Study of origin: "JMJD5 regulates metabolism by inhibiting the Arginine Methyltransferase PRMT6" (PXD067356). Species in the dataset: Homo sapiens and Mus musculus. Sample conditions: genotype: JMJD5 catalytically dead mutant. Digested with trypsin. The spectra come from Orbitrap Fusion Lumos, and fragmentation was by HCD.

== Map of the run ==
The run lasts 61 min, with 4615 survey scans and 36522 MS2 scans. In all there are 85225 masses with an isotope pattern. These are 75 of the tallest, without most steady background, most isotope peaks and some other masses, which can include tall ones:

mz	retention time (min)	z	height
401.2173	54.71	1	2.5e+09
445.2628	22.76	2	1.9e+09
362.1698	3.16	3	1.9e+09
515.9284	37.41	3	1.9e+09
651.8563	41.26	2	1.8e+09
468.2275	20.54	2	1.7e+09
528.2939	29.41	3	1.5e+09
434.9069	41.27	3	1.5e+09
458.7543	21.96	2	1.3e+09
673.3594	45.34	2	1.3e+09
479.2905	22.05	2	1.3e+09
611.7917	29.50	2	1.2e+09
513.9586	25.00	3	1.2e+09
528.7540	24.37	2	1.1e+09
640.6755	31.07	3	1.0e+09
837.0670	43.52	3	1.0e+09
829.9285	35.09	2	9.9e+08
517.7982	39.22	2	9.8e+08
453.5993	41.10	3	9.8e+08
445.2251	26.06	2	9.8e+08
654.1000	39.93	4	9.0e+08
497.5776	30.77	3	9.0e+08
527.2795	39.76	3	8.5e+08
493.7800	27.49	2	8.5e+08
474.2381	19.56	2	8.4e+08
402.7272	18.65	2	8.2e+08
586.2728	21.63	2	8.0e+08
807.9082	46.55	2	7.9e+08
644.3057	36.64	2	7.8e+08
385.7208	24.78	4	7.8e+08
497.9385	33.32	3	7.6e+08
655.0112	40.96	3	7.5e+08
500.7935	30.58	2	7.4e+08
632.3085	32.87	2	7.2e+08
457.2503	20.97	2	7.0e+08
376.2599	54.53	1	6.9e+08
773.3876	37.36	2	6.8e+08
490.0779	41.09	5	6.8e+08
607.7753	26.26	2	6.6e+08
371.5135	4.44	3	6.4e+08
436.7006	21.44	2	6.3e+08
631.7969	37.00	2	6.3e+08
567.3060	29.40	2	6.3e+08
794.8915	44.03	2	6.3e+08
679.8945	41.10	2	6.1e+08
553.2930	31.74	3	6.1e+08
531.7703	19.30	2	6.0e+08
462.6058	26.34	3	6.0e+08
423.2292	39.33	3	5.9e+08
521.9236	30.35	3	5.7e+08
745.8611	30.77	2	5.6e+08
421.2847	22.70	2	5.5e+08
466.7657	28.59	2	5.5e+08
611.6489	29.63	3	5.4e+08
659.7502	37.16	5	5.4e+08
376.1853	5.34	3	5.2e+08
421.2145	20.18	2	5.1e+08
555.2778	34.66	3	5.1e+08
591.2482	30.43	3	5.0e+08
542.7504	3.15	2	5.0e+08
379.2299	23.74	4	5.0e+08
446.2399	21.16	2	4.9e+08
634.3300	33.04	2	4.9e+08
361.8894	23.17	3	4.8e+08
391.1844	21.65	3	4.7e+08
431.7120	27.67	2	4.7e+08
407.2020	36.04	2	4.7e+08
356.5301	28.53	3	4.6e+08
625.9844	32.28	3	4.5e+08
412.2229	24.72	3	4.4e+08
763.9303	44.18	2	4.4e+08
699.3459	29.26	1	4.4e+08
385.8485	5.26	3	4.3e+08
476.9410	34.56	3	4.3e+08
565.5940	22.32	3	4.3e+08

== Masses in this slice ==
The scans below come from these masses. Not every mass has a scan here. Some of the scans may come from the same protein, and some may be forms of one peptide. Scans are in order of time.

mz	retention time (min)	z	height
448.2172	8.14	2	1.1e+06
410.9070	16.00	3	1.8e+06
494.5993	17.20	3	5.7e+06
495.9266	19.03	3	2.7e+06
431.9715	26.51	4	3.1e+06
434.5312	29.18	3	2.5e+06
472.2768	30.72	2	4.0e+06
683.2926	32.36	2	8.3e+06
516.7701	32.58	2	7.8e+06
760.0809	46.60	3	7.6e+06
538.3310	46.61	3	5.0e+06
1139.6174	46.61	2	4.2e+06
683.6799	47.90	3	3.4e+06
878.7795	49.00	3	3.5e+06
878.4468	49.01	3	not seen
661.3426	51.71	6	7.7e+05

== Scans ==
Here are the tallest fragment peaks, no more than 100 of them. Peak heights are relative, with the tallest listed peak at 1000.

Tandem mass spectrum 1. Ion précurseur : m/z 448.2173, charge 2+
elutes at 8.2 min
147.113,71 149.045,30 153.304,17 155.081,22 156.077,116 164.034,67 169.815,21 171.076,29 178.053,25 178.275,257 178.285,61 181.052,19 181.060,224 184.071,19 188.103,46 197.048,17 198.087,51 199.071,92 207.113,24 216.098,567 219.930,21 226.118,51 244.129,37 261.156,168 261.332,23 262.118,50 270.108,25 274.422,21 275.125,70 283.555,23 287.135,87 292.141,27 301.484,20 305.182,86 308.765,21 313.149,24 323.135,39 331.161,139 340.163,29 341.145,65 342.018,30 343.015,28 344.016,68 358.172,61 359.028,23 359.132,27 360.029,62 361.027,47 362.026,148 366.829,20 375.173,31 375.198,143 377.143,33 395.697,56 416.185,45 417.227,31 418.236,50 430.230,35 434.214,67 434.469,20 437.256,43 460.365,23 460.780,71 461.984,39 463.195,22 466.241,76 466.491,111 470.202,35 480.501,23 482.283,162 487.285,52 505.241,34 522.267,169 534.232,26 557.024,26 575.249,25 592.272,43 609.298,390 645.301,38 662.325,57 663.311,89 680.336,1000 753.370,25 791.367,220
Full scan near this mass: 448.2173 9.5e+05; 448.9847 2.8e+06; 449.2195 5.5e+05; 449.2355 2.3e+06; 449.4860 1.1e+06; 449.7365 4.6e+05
Call: SQASFNNK, firm
From: Transcription factor 20 (TCF20, Q9UGU0)
Assigned peaks:
680.336	y6
216.098	b2
609.298	y5
791.367	y7-NH3
522.267	y4
261.156	y2
375.198	y3
199.071	b2-NH3
663.311	y6-NH3
287.135	b3
147.113	y1
358.172	y3-NH3
662.325	y6-H2O
395.697	y7-H2O++
198.087	b2-H2O
262.118	internal-FN
188.103	a2
592.272	y5-NH3
244.129	y2-NH3
505.241	y4-NH3
270.108	b3-NH3
463.195	internal-SFNN

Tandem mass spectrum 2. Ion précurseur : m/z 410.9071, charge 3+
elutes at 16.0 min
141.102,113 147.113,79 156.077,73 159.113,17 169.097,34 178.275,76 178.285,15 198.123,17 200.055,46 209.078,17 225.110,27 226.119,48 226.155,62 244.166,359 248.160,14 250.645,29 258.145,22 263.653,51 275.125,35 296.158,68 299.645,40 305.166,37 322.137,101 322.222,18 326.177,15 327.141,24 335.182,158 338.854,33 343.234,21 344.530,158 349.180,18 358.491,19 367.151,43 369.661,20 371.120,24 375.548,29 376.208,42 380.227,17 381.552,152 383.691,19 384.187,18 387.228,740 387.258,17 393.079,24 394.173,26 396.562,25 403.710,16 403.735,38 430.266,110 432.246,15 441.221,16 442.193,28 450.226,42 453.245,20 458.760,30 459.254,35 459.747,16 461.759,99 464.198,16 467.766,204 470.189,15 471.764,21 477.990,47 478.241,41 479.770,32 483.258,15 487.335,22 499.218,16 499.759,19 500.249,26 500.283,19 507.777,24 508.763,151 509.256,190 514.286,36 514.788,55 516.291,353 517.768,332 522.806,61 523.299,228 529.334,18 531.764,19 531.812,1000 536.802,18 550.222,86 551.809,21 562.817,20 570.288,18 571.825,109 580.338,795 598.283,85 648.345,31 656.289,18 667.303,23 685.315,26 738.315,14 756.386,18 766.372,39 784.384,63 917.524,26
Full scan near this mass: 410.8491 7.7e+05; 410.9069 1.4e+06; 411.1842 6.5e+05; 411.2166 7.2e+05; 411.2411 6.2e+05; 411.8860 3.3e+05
Call: APQQYRIRAK, tentative
From: Protection of telomeres protein 1 (POT1, Q9NUX5), if the peptide is right
Assigned peaks:
531.812	y8++
580.338	y9++
387.228	y9+++
523.299	y8-NH3++
141.102	a2
571.825	y9-NH3++
147.113	y1
169.097	b2
917.524	y7-NH3
487.335	y4
322.222	y5++

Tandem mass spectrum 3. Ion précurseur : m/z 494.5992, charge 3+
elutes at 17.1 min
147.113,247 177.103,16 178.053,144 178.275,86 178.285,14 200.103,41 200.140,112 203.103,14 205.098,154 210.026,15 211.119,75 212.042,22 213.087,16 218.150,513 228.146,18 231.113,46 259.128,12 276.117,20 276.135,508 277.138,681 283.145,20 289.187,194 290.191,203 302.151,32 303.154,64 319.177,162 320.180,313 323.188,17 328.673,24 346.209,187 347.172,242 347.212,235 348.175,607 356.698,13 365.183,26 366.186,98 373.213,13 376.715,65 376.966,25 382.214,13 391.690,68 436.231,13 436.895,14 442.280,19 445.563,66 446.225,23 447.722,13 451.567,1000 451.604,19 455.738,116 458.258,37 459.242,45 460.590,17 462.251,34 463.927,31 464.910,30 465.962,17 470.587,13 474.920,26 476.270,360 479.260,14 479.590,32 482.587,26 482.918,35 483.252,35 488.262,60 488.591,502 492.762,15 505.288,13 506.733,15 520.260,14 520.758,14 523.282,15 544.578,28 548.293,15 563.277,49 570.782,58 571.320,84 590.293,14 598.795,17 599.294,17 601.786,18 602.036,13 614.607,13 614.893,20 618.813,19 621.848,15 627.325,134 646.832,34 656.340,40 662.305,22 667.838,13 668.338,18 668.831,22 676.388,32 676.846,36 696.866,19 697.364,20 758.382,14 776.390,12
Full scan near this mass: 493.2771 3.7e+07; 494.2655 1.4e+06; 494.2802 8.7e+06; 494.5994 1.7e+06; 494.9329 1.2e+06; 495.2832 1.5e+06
Call: not identified

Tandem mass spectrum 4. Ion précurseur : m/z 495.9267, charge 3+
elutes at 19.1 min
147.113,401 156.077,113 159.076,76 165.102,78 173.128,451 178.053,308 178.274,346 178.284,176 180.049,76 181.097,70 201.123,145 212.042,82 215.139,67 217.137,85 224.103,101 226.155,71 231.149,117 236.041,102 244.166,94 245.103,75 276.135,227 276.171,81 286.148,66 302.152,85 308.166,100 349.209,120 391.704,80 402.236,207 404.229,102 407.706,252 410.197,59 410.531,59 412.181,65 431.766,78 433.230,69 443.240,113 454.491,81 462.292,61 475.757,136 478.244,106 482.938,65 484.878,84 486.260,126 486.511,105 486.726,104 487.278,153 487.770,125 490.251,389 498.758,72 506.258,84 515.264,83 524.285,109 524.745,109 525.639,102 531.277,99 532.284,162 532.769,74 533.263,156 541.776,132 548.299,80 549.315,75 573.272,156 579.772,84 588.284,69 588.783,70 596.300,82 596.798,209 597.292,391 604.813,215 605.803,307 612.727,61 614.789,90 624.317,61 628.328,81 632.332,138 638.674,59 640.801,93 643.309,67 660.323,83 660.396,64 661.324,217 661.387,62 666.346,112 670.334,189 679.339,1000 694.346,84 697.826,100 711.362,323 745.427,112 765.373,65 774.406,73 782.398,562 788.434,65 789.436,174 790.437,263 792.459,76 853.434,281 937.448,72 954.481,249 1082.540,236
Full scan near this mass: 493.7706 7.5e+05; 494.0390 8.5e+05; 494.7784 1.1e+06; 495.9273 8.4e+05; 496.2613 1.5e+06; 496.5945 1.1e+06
Call: KFQQTAAYRNMK, firm
From: Leucine zipper transcription factor-like protein 1 (LZTFL1, Q9NQ48)
Assigned peaks:
679.339	y11++
782.398	y6
147.113	y1
597.292	y10-NH3++
490.251	p-NH3+++
711.362	y5
605.803	y10++
853.434	y7
954.481	y8
1082.540	y9
276.135	internal-FQ
661.324	b11-H2O++
604.813	b10++
596.798	y10-H2O++
670.334	b11++
532.284	b4
533.263	y9-NH3++
541.776	y9++
404.229	b3
308.166	b5-H2O++
531.277	y4-NH3
515.264	b4-NH3
596.300	b10-NH3++
276.171	b2
391.704	y6++
548.299	y4
532.769	y9-H2O++
937.448	y8-NH3
765.373	y6-NH3

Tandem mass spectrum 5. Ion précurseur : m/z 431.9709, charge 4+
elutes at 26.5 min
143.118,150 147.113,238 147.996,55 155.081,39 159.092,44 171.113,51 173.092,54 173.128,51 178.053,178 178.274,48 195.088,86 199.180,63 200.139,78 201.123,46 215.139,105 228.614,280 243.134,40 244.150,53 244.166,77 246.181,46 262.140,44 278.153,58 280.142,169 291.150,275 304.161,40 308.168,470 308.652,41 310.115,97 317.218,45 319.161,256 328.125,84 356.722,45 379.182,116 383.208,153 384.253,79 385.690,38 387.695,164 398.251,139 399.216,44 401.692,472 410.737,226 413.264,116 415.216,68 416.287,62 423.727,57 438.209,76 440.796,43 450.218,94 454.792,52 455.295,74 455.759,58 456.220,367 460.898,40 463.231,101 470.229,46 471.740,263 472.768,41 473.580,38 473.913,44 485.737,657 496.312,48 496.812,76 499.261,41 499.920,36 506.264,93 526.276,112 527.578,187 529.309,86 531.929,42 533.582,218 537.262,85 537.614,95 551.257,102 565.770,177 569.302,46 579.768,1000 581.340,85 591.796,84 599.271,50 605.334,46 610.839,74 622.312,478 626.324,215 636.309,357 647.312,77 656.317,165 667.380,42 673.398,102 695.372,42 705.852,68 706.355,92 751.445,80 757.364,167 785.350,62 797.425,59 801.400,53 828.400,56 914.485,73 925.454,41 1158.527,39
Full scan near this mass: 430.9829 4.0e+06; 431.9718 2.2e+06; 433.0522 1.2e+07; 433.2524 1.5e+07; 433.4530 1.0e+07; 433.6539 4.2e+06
Call: IEAVEMHLTREHMK picked at isotope +1, good
From: General transcription factor 3C polypeptide 4 (GTF3C4, Q9UKN8)
Assigned peaks:
147.113	y1
656.317	y10++
526.276	y8++
215.139	a2
706.355	y11++ 13C
591.796	y9++
647.312	y10-H2O++
914.485	y7
415.216	y3
705.852	y11++
278.153	y2
801.400	y6
243.134	b2

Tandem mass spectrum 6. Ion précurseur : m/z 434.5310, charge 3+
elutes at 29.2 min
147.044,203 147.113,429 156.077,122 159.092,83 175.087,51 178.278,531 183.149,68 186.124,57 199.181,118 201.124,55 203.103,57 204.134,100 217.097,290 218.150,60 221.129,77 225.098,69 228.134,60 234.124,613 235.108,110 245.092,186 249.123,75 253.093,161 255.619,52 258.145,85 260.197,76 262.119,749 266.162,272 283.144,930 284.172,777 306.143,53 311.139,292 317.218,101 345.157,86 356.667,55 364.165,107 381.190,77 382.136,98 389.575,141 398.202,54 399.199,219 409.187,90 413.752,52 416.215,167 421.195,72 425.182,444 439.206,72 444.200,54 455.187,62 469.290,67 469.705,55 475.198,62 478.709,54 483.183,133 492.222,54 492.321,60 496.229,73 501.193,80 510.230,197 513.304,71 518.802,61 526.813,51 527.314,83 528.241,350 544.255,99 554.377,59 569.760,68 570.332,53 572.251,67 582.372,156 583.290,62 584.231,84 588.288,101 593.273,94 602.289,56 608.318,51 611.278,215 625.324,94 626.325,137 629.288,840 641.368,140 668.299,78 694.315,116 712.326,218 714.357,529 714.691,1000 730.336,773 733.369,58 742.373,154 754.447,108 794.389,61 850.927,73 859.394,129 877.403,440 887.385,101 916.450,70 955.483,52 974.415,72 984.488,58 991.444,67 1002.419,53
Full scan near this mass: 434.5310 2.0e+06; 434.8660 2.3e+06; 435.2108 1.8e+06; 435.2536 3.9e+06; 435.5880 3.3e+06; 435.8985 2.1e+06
Call: YFNFTTEDHK, firm
From: Protection of telomeres protein 1 (POT1, Q9NUX5)
Assigned peaks:
283.144	a2
629.288	y5
284.172	y2
730.336	y6
262.119	internal-FN
234.124	internal-FN-CO
425.182	b3
877.403	y7
147.113	y1
528.241	y4
311.139	b2
266.162	y2-H2O
399.199	y3
712.326	y6-H2O
611.278	y5-H2O
510.230	y4-H2O
253.093	internal-DH
483.183	internal-TEDH
859.394	y7-H2O
544.255	a4
382.136	internal-EDH
409.187	internal-FNF
221.129	internal-FT-CO
381.190	y3-H2O
249.123	internal-FT
496.229	y8++
974.415	y8-NH3
439.206	y7++
225.098	internal-DH-CO
569.760	y9++
572.251	b4
991.444	y8
203.103	internal-TT
356.667	y6-H2O++
306.143	y5-H2O++
255.619	y4-H2O++

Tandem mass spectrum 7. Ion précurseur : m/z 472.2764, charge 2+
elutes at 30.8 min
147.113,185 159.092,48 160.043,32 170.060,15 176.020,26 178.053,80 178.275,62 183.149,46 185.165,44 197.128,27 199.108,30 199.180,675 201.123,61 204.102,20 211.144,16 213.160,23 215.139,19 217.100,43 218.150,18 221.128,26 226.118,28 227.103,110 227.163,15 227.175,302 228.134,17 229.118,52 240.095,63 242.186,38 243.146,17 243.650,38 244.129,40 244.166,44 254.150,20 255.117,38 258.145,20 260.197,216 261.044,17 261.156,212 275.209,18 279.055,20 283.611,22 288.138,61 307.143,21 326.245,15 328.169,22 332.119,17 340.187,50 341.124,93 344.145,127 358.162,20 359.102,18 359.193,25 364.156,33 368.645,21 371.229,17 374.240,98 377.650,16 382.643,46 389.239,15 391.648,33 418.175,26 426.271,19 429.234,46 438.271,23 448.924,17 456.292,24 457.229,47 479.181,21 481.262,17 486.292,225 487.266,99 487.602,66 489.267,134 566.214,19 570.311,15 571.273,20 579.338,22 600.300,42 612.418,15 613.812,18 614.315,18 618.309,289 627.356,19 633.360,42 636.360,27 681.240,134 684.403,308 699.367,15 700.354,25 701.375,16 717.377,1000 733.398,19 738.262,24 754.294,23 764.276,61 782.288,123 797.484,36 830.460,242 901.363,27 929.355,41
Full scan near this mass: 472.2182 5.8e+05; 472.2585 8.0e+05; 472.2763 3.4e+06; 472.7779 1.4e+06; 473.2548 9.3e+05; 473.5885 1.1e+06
Call: LLVEDINK, firm
From: Zinc transporter ZIP10 (SLC39A10, Q9ULF5)
Assigned peaks:
717.377	y6
199.180	a2
227.175	b2
618.309	y5
830.460	y7
261.156	y2
147.113	y1
489.267	y4
344.145	internal-VED
374.240	y3
201.123	internal-VE-CO
229.118	internal-VE
457.229	internal-LVED
185.165	internal-LV-CO
600.300	y5-H2O
244.129	y2-NH3
700.354	y6-NH3
359.193	y6++
213.160	internal-LV
358.162	internal-EDI
243.146	y2-H2O
228.134	internal-IN
699.367	y6-H2O
326.245	b3
570.311	b5

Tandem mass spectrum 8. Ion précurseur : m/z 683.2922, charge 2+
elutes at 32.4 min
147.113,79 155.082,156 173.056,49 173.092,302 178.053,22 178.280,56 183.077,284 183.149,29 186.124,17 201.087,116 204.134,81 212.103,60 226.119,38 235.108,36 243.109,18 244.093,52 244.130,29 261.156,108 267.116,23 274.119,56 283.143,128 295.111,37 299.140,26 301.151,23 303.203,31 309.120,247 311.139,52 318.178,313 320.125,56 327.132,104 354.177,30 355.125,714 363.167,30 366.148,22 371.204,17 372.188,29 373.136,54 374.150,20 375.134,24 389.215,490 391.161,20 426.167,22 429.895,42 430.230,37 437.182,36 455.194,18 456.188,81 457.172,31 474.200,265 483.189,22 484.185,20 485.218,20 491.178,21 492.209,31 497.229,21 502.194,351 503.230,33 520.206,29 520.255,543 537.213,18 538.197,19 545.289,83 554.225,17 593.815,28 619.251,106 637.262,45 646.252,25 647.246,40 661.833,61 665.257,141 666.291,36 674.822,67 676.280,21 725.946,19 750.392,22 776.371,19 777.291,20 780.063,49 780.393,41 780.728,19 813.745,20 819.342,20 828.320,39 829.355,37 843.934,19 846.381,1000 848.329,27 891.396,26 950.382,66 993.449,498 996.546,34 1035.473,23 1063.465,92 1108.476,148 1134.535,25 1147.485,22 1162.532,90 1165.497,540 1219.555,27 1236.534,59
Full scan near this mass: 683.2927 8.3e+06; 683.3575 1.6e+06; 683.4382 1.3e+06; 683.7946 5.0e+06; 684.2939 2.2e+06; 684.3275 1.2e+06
Call: EAGDFYYMAGNK, firm
From: Transcription factor 20 (TCF20, Q9UGU0)
Assigned peaks:
846.381	y7
355.125	b4-H2O
520.255	y5
1165.497	y10
993.449	y8
389.215	y4
502.194	b5-H2O
318.178	y3
173.092	a2
183.077	b2-H2O
474.200	internal-FYY
1108.476	y9
665.257	b6-H2O
283.143	internal-FY-CO
201.087	b2
261.156	y2
327.132	internal-YY
147.113	y1
1236.534	y11
320.125	internal-GDF
373.136	b4
244.093	internal-AGD
311.139	internal-FY
173.056	internal-GD
828.320	b7-H2O
829.355	y7-NH3
295.111	internal-YM
666.291	y6-NH3
503.230	y5-NH3
492.209	a5
520.206	b5
244.130	y2-NH3
372.188	y4-NH3
299.140	internal-YY-CO
267.116	internal-YM-CO
301.151	y3-NH3
483.189	internal-GDFY
426.167	internal-DFY
1147.485	y10-H2O
366.148	internal-YMA
497.229	y8++
374.150	internal-MAGN
391.161	internal-AGDF
243.109	internal-AGN
371.204	y4-H2O

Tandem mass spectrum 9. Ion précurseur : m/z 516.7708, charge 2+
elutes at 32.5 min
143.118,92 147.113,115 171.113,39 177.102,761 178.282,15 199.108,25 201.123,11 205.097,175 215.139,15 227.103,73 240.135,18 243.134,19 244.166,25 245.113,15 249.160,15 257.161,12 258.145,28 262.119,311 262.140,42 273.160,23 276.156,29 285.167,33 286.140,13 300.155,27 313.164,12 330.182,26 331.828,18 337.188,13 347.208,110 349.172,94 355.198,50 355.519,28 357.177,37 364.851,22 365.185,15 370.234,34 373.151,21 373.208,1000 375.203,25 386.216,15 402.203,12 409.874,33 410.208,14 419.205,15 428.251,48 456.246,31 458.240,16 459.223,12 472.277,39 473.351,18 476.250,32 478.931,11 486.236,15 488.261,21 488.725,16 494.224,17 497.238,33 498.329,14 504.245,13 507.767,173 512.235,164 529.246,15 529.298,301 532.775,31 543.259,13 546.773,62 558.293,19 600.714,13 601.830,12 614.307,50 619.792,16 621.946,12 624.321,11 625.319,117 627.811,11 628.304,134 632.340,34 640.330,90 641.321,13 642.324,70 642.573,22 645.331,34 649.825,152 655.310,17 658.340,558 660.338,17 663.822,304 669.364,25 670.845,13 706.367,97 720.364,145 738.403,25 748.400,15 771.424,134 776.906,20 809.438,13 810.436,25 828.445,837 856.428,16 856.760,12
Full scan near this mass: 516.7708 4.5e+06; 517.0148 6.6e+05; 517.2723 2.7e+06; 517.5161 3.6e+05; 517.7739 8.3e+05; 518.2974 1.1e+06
Call: GFGLEGVPEK, firm
From: Transcription factor 20 (TCF20, Q9UGU0)
Assigned peaks:
373.208	y3
828.445	y8
177.102	a2
658.340	y6
262.119	b3
529.298	y5
205.097	b2
507.767	p-H2O++
771.424	y7
147.113	y1
347.208	a4
143.118	internal-GL-CO
640.330	y6-H2O
227.103	internal-PE
642.324	b7-H2O
355.198	y3-H2O
472.277	y4
171.113	internal-GL
357.177	internal-GLEG
632.340	a7
476.250	a5
276.156	y2
258.145	y2-H2O
300.155	internal-GLE
199.108	internal-PE-CO
810.436	y8-H2O
375.203	b4
488.261	y9++
243.134	internal-LE
660.338	b7
215.139	internal-LE-CO
486.236	b5-H2O
386.216	y7++
286.140	internal-EGV
543.259	b6-H2O
504.245	b5
Another precursor seems to contribute: RPEGMHREVYALLYSDK (4+, m/z 516.76): y2 262.140, y3 349.172, y4 512.235, y5 625.319, y6 738.403, y7 809.438

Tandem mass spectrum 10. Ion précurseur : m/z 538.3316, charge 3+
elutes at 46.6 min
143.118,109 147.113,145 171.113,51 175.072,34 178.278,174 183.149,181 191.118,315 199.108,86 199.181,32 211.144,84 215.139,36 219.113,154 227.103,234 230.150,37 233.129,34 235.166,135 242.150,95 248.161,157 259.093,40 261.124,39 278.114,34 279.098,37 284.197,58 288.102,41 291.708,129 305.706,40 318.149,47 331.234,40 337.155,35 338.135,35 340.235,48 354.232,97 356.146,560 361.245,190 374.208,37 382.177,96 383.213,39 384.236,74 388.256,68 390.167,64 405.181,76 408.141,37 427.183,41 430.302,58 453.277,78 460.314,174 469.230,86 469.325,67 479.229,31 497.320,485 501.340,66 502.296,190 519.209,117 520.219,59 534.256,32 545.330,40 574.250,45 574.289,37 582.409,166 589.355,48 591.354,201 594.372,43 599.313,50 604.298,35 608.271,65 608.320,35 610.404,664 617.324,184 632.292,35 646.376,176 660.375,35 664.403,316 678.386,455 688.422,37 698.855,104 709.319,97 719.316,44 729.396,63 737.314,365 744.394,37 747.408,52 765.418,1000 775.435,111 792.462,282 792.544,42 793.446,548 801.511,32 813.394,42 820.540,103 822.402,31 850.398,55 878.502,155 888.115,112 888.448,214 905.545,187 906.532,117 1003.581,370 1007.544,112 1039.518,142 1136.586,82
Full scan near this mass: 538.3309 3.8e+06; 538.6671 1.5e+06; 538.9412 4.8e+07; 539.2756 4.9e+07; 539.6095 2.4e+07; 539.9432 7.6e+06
Call: VRQLIPIFTDVALK, firm
From: General transcription factor 3C polypeptide 4 (GTF3C4, Q9UKN8)
Assigned peaks:
610.404	b5
793.446	y7
497.320	b4
1003.581	y9
502.296	y9++
646.376	y6
582.409	a5
147.113	y1
906.532	y8
775.435	y7-H2O
820.540	b7
354.232	b6++
453.277	y12+++
384.236	b3
469.325	a4
430.302	y4
284.197	internal-VAL
792.544	a7
305.706	b5++
331.234	y3
545.330	y5
574.289	internal-PIFTD

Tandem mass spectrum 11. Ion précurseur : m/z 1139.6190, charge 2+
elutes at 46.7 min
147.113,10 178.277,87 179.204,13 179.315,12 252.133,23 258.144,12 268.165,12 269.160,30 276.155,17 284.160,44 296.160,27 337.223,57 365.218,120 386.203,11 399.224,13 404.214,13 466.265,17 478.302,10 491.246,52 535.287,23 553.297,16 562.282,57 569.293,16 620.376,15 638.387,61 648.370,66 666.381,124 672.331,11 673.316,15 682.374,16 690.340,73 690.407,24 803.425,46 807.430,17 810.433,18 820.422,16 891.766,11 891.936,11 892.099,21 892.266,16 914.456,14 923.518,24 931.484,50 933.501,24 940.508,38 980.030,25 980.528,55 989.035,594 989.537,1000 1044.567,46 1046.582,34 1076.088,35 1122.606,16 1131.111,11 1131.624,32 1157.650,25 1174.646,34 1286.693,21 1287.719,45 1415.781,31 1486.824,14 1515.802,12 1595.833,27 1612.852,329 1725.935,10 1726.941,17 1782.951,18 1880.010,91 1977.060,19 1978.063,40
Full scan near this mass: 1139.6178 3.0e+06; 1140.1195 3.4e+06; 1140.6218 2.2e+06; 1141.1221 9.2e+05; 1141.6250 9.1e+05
Call: TSLPPGLPTQELLQIQASQEK, firm
From: HAUS augmin-like complex subunit 5 (HAUS5, O94927)
Assigned peaks:
989.537	y18++ 13C
989.035	y18++
1612.852	y14
666.381	b7
365.218	internal-LPPG
1880.010	y17
690.340	y6
648.370	b7-H2O
638.387	a7
562.282	y5
980.528	y18-NH3++
491.246	y4
931.484	y8
803.425	y7
1044.567	y9
284.160	b3-H2O
1978.063	y18 13C
940.508	y17++
1595.833	y14-NH3
1157.650	y10
980.030	y18-H2O++
252.133	internal-PPG
535.287	b6-H2O
1286.693	y11
1977.060	y18
1782.951	y16
466.265	internal-PGLPT
1726.941	y15 13C
276.155	y2
553.297	b6
569.293	internal-PTQEL
682.374	internal-PTQELL
673.316	y6-NH3
914.456	y8-NH3
399.224	b4
404.214	y3
1515.802	y13
258.144	y2-H2O
268.165	internal-PGL
386.203	y3-H2O
1131.111	p-NH3++
672.331	y6-H2O
147.113	y1
1725.935	y15

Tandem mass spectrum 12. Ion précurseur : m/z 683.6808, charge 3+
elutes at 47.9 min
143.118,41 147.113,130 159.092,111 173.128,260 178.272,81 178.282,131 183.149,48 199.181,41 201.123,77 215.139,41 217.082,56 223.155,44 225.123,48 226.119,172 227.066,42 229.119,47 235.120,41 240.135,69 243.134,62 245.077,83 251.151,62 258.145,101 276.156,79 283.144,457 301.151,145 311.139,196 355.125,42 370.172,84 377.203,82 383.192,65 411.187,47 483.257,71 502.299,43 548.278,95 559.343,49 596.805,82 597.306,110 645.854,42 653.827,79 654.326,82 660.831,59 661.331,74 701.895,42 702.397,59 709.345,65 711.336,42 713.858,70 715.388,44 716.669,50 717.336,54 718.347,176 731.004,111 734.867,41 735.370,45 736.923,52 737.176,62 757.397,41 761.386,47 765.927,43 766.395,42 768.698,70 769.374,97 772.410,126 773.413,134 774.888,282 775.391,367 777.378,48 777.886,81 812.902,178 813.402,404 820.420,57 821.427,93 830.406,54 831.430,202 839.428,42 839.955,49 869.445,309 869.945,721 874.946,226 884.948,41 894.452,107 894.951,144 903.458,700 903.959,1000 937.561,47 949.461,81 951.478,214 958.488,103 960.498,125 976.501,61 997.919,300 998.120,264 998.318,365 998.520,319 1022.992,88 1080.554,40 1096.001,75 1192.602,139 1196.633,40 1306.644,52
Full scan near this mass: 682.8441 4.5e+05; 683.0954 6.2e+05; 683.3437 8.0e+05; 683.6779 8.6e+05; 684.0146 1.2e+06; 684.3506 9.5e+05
Call: (+43.01)-SIGSLLENPHWGPWERK, good
From: Transcription factor 20 (TCF20, Q9UGU0)
Assigned peaks:
903.959	y15++ 13C
903.458	y15++
775.391	y12++ 13C
774.888	y12++
874.946	y14++
951.478	y16-NH3++
831.430	y13++
718.347	y11++
226.119	b2-H2O
301.151	b3
894.951	y15-NH3++
1192.602	y9
147.113	y1
772.410	y6
159.092	W immonium
597.306	y9++ 13C
894.452	y15-H2O++
958.488	y7
258.145	internal-IGS
548.278	y8++
370.172	b4-H2O
654.326	y10++ 13C
596.805	y9++
653.827	y10++
483.257	b5-H2O
240.135	internal-IGS-H2O
709.345	y11-H2O++
1306.644	y10
715.388	y5
839.428	b8-H2O

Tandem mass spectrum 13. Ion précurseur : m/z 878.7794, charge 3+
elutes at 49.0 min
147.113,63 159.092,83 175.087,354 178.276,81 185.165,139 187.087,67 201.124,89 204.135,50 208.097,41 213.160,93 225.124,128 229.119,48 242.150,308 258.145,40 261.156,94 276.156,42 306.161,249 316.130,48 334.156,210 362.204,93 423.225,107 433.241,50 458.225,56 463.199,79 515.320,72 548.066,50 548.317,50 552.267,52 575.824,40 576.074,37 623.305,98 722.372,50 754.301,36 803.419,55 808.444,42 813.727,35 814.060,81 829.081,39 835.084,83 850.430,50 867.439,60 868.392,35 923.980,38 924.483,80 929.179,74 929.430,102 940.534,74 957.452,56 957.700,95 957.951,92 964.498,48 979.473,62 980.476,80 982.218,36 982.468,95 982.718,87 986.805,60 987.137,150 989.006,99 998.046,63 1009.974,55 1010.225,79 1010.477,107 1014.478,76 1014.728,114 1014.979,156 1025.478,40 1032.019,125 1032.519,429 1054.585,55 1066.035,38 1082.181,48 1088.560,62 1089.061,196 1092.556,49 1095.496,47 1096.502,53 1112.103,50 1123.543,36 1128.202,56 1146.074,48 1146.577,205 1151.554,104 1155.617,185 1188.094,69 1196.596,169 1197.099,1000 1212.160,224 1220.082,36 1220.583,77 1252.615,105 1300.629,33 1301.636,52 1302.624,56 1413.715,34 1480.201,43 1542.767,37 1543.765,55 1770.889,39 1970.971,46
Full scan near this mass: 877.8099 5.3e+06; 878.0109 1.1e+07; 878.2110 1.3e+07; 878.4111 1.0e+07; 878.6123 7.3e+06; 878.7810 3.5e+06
Call: LQTDISELEN(+0.98)RELLEQVAEFEK, tentative; or LQTDISELENRELLEQVAEFEK picked at isotope +1, speculative
From: Leucine zipper transcription factor-like protein 1 (LZTFL1, Q9NQ48), if the peptide is right
Assigned peaks for the leading candidate:
1197.099	y20++
1032.519	y17++
242.150	b2
1146.577	y19++
1089.061	y18++
225.124	b2-NH3
423.225	y3
1252.615	y21-NH3++
989.006	y16++
623.305	y5
980.476	y16-NH3++
924.483	y15++
1188.094	y20-H2O++
147.113	y1
979.473	y8
458.225	b4
1543.765	b13 13C
803.419	y13++
552.267	y4
1301.636	b11 13C
722.372	y6
850.430	y7
1092.556	y9
276.156	y2
258.145	y2-H2O
1542.767	b13
1300.629	b11

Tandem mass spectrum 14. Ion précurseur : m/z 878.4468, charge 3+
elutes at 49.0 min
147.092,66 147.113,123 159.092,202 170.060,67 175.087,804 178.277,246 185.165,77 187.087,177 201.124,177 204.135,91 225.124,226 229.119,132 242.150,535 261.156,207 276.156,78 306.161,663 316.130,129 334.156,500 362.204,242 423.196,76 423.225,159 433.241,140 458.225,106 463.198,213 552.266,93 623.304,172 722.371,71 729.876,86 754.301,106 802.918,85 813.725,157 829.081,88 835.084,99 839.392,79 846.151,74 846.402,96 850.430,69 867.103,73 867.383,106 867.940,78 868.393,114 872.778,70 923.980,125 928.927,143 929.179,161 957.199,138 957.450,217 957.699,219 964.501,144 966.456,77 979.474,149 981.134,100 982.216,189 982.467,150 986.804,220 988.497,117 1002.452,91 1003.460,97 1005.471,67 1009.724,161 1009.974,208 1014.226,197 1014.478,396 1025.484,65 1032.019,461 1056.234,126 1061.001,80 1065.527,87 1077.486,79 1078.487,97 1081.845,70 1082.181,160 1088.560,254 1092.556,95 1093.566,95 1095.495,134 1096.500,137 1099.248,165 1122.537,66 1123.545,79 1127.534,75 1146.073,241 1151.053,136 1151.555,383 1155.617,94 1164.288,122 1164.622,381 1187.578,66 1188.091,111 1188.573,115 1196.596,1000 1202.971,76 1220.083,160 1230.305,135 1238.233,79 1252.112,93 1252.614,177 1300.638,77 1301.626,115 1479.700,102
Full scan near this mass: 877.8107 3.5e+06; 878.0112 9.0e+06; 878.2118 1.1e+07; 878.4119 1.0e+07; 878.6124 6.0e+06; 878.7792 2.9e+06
Call: LQTDISELENRELLEQVAEFEK, firm
From: Leucine zipper transcription factor-like protein 1 (LZTFL1, Q9NQ48)
Assigned peaks:
1196.596	y20++
242.150	b2
1032.019	y17++
1088.560	y18++
1146.073	y19++
225.124	b2-NH3
1252.614	y21-NH3++ 13C
623.304	y5
423.225	y3
979.474	y8
923.980	y15++
147.113	y1
988.497	y16++
1188.091	y20-NH3++
458.225	b4
1093.566	y9 13C
1092.556	y9
552.266	y4
1252.112	y21-NH3++
802.918	y13++
276.156	y2
722.371	y6
872.778	p-NH3+++
850.430	y7
Another precursor seems to contribute: FWEVISDEHGIDPTGTYHGDSDLQLDRISVYYNEATGGK (5+, m/z 877.81): y2 204.135, y3 261.156, b2 334.156, y4 362.204, y5 433.241, b3 463.198, y8 839.392, y9 1002.452

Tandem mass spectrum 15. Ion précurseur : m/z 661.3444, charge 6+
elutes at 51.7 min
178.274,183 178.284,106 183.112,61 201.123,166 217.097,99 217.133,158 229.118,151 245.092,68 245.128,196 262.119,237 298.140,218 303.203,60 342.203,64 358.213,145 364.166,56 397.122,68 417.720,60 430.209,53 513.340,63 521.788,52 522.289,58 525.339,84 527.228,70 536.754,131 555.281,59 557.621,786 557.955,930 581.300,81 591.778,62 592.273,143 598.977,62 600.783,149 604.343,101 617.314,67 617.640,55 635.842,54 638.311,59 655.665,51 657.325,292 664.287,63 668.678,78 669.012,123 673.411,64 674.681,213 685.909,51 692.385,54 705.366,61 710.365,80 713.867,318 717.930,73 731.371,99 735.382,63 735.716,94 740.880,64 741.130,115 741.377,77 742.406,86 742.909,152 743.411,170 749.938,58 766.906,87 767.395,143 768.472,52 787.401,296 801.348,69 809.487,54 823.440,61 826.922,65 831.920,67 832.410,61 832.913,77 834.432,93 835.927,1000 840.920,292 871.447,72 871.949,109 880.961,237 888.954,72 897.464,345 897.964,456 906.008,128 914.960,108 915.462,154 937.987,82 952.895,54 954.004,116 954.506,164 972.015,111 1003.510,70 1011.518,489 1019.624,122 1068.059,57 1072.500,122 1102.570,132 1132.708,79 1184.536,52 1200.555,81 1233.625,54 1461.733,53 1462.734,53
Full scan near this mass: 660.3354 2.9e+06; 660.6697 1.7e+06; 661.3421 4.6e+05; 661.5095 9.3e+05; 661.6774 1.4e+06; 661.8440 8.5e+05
Call: FNSVIPVRSGHEDLELLDLSAPFLIQGTIHHYGC(+57.02)K, firm
From: Protection of telomeres protein 1 (POT1, Q9NUX5)
Assigned peaks:
835.927	y14++
557.955	y14+++ 13C
557.621	y14+++
1011.518	b18++
897.964	b16++ 13C
897.464	b16++
713.867	y12++
787.401	y13++
657.325	y11++
840.920	b15++
262.119	b2
674.681	b18+++
245.128	internal-PF
201.123	internal-LS
954.506	b17++ 13C
217.133	internal-PF-CO
915.462	y16++ 13C
229.118	internal-DL
600.783	y10++
358.213	internal-PFL
592.273	y10-NH3++
767.395	b14-H2O++
1102.570	y29+++
536.754	y9++
1072.500	y9
954.004	b17++
871.949	y15++ 13C
914.960	y16++
581.300	y15+++
1200.555	y10
832.913	b15-NH3++ 13C
871.447	y15++
888.954	b16-NH3++
527.228	y4
801.348	y6
245.092	b2-NH3
831.920	b15-H2O++
826.922	y14-H2O++
342.203	internal-LLD
664.287	y5
591.778	y10-H2O++
183.112	internal-LS-H2O
832.410	b15-NH3++
1068.059	b19++
364.166	y3
430.209	b4-H2O

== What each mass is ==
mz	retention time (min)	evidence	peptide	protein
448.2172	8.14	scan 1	SQASFNNK	TCF20
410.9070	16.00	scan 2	APQQYRIRAK (uncertain)	POT1, if the peptide is right
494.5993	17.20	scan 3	no label	-
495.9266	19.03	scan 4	KFQQTAAYRNMK	LZTFL1
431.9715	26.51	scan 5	IEAVEMHLTREHMK picked at isotope +1	GTF3C4
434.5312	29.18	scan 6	YFNFTTEDHK	POT1
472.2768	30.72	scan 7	LLVEDINK	SLC39A10
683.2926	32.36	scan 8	EAGDFYYMAGNK	TCF20
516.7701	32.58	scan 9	GFGLEGVPEK	TCF20
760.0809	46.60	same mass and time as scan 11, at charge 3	TSLPPGLPTQELLQIQASQEK	HAUS5
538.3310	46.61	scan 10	VRQLIPIFTDVALK	GTF3C4
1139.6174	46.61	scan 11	TSLPPGLPTQELLQIQASQEK	HAUS5
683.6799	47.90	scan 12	(+43.01)-SIGSLLENPHWGPWERK	TCF20
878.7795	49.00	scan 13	LQTDISELEN(+0.98)RELLEQVAEFEK (uncertain)	LZTFL1, if the peptide is right
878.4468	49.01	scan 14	LQTDISELENRELLEQVAEFEK	LZTFL1
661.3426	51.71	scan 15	FNSVIPVRSGHEDLELLDLSAPFLIQGTIHHYGC(+57.02)K	POT1

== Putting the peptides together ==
- Scans 1, 8, 9 and 12: 4 peptides of Transcription factor 20 (TCF20, Q9UGU0). These scans cover residues 85-96, 437-446, 807-823 and 938-945 of its 1960 residues.
- Scans 4 and 14: 2 peptides of Leucine zipper transcription factor-like protein 1 (LZTFL1, Q9NQ48). These scans cover residues 98-119 and 264-275 of its 299 residues. Scan 13 may belong here too.
- Scans 5 and 10: 2 peptides of General transcription factor 3C polypeptide 4 (GTF3C4, Q9UKN8). These scans cover residues 447-460 and 676-689 of its 822 residues.
- Scans 6 and 15: 2 peptides of Protection of telomeres protein 1 (POT1, Q9NUX5). These scans cover residues 122-131 and 470-504 of its 634 residues. Scan 2 may belong here too.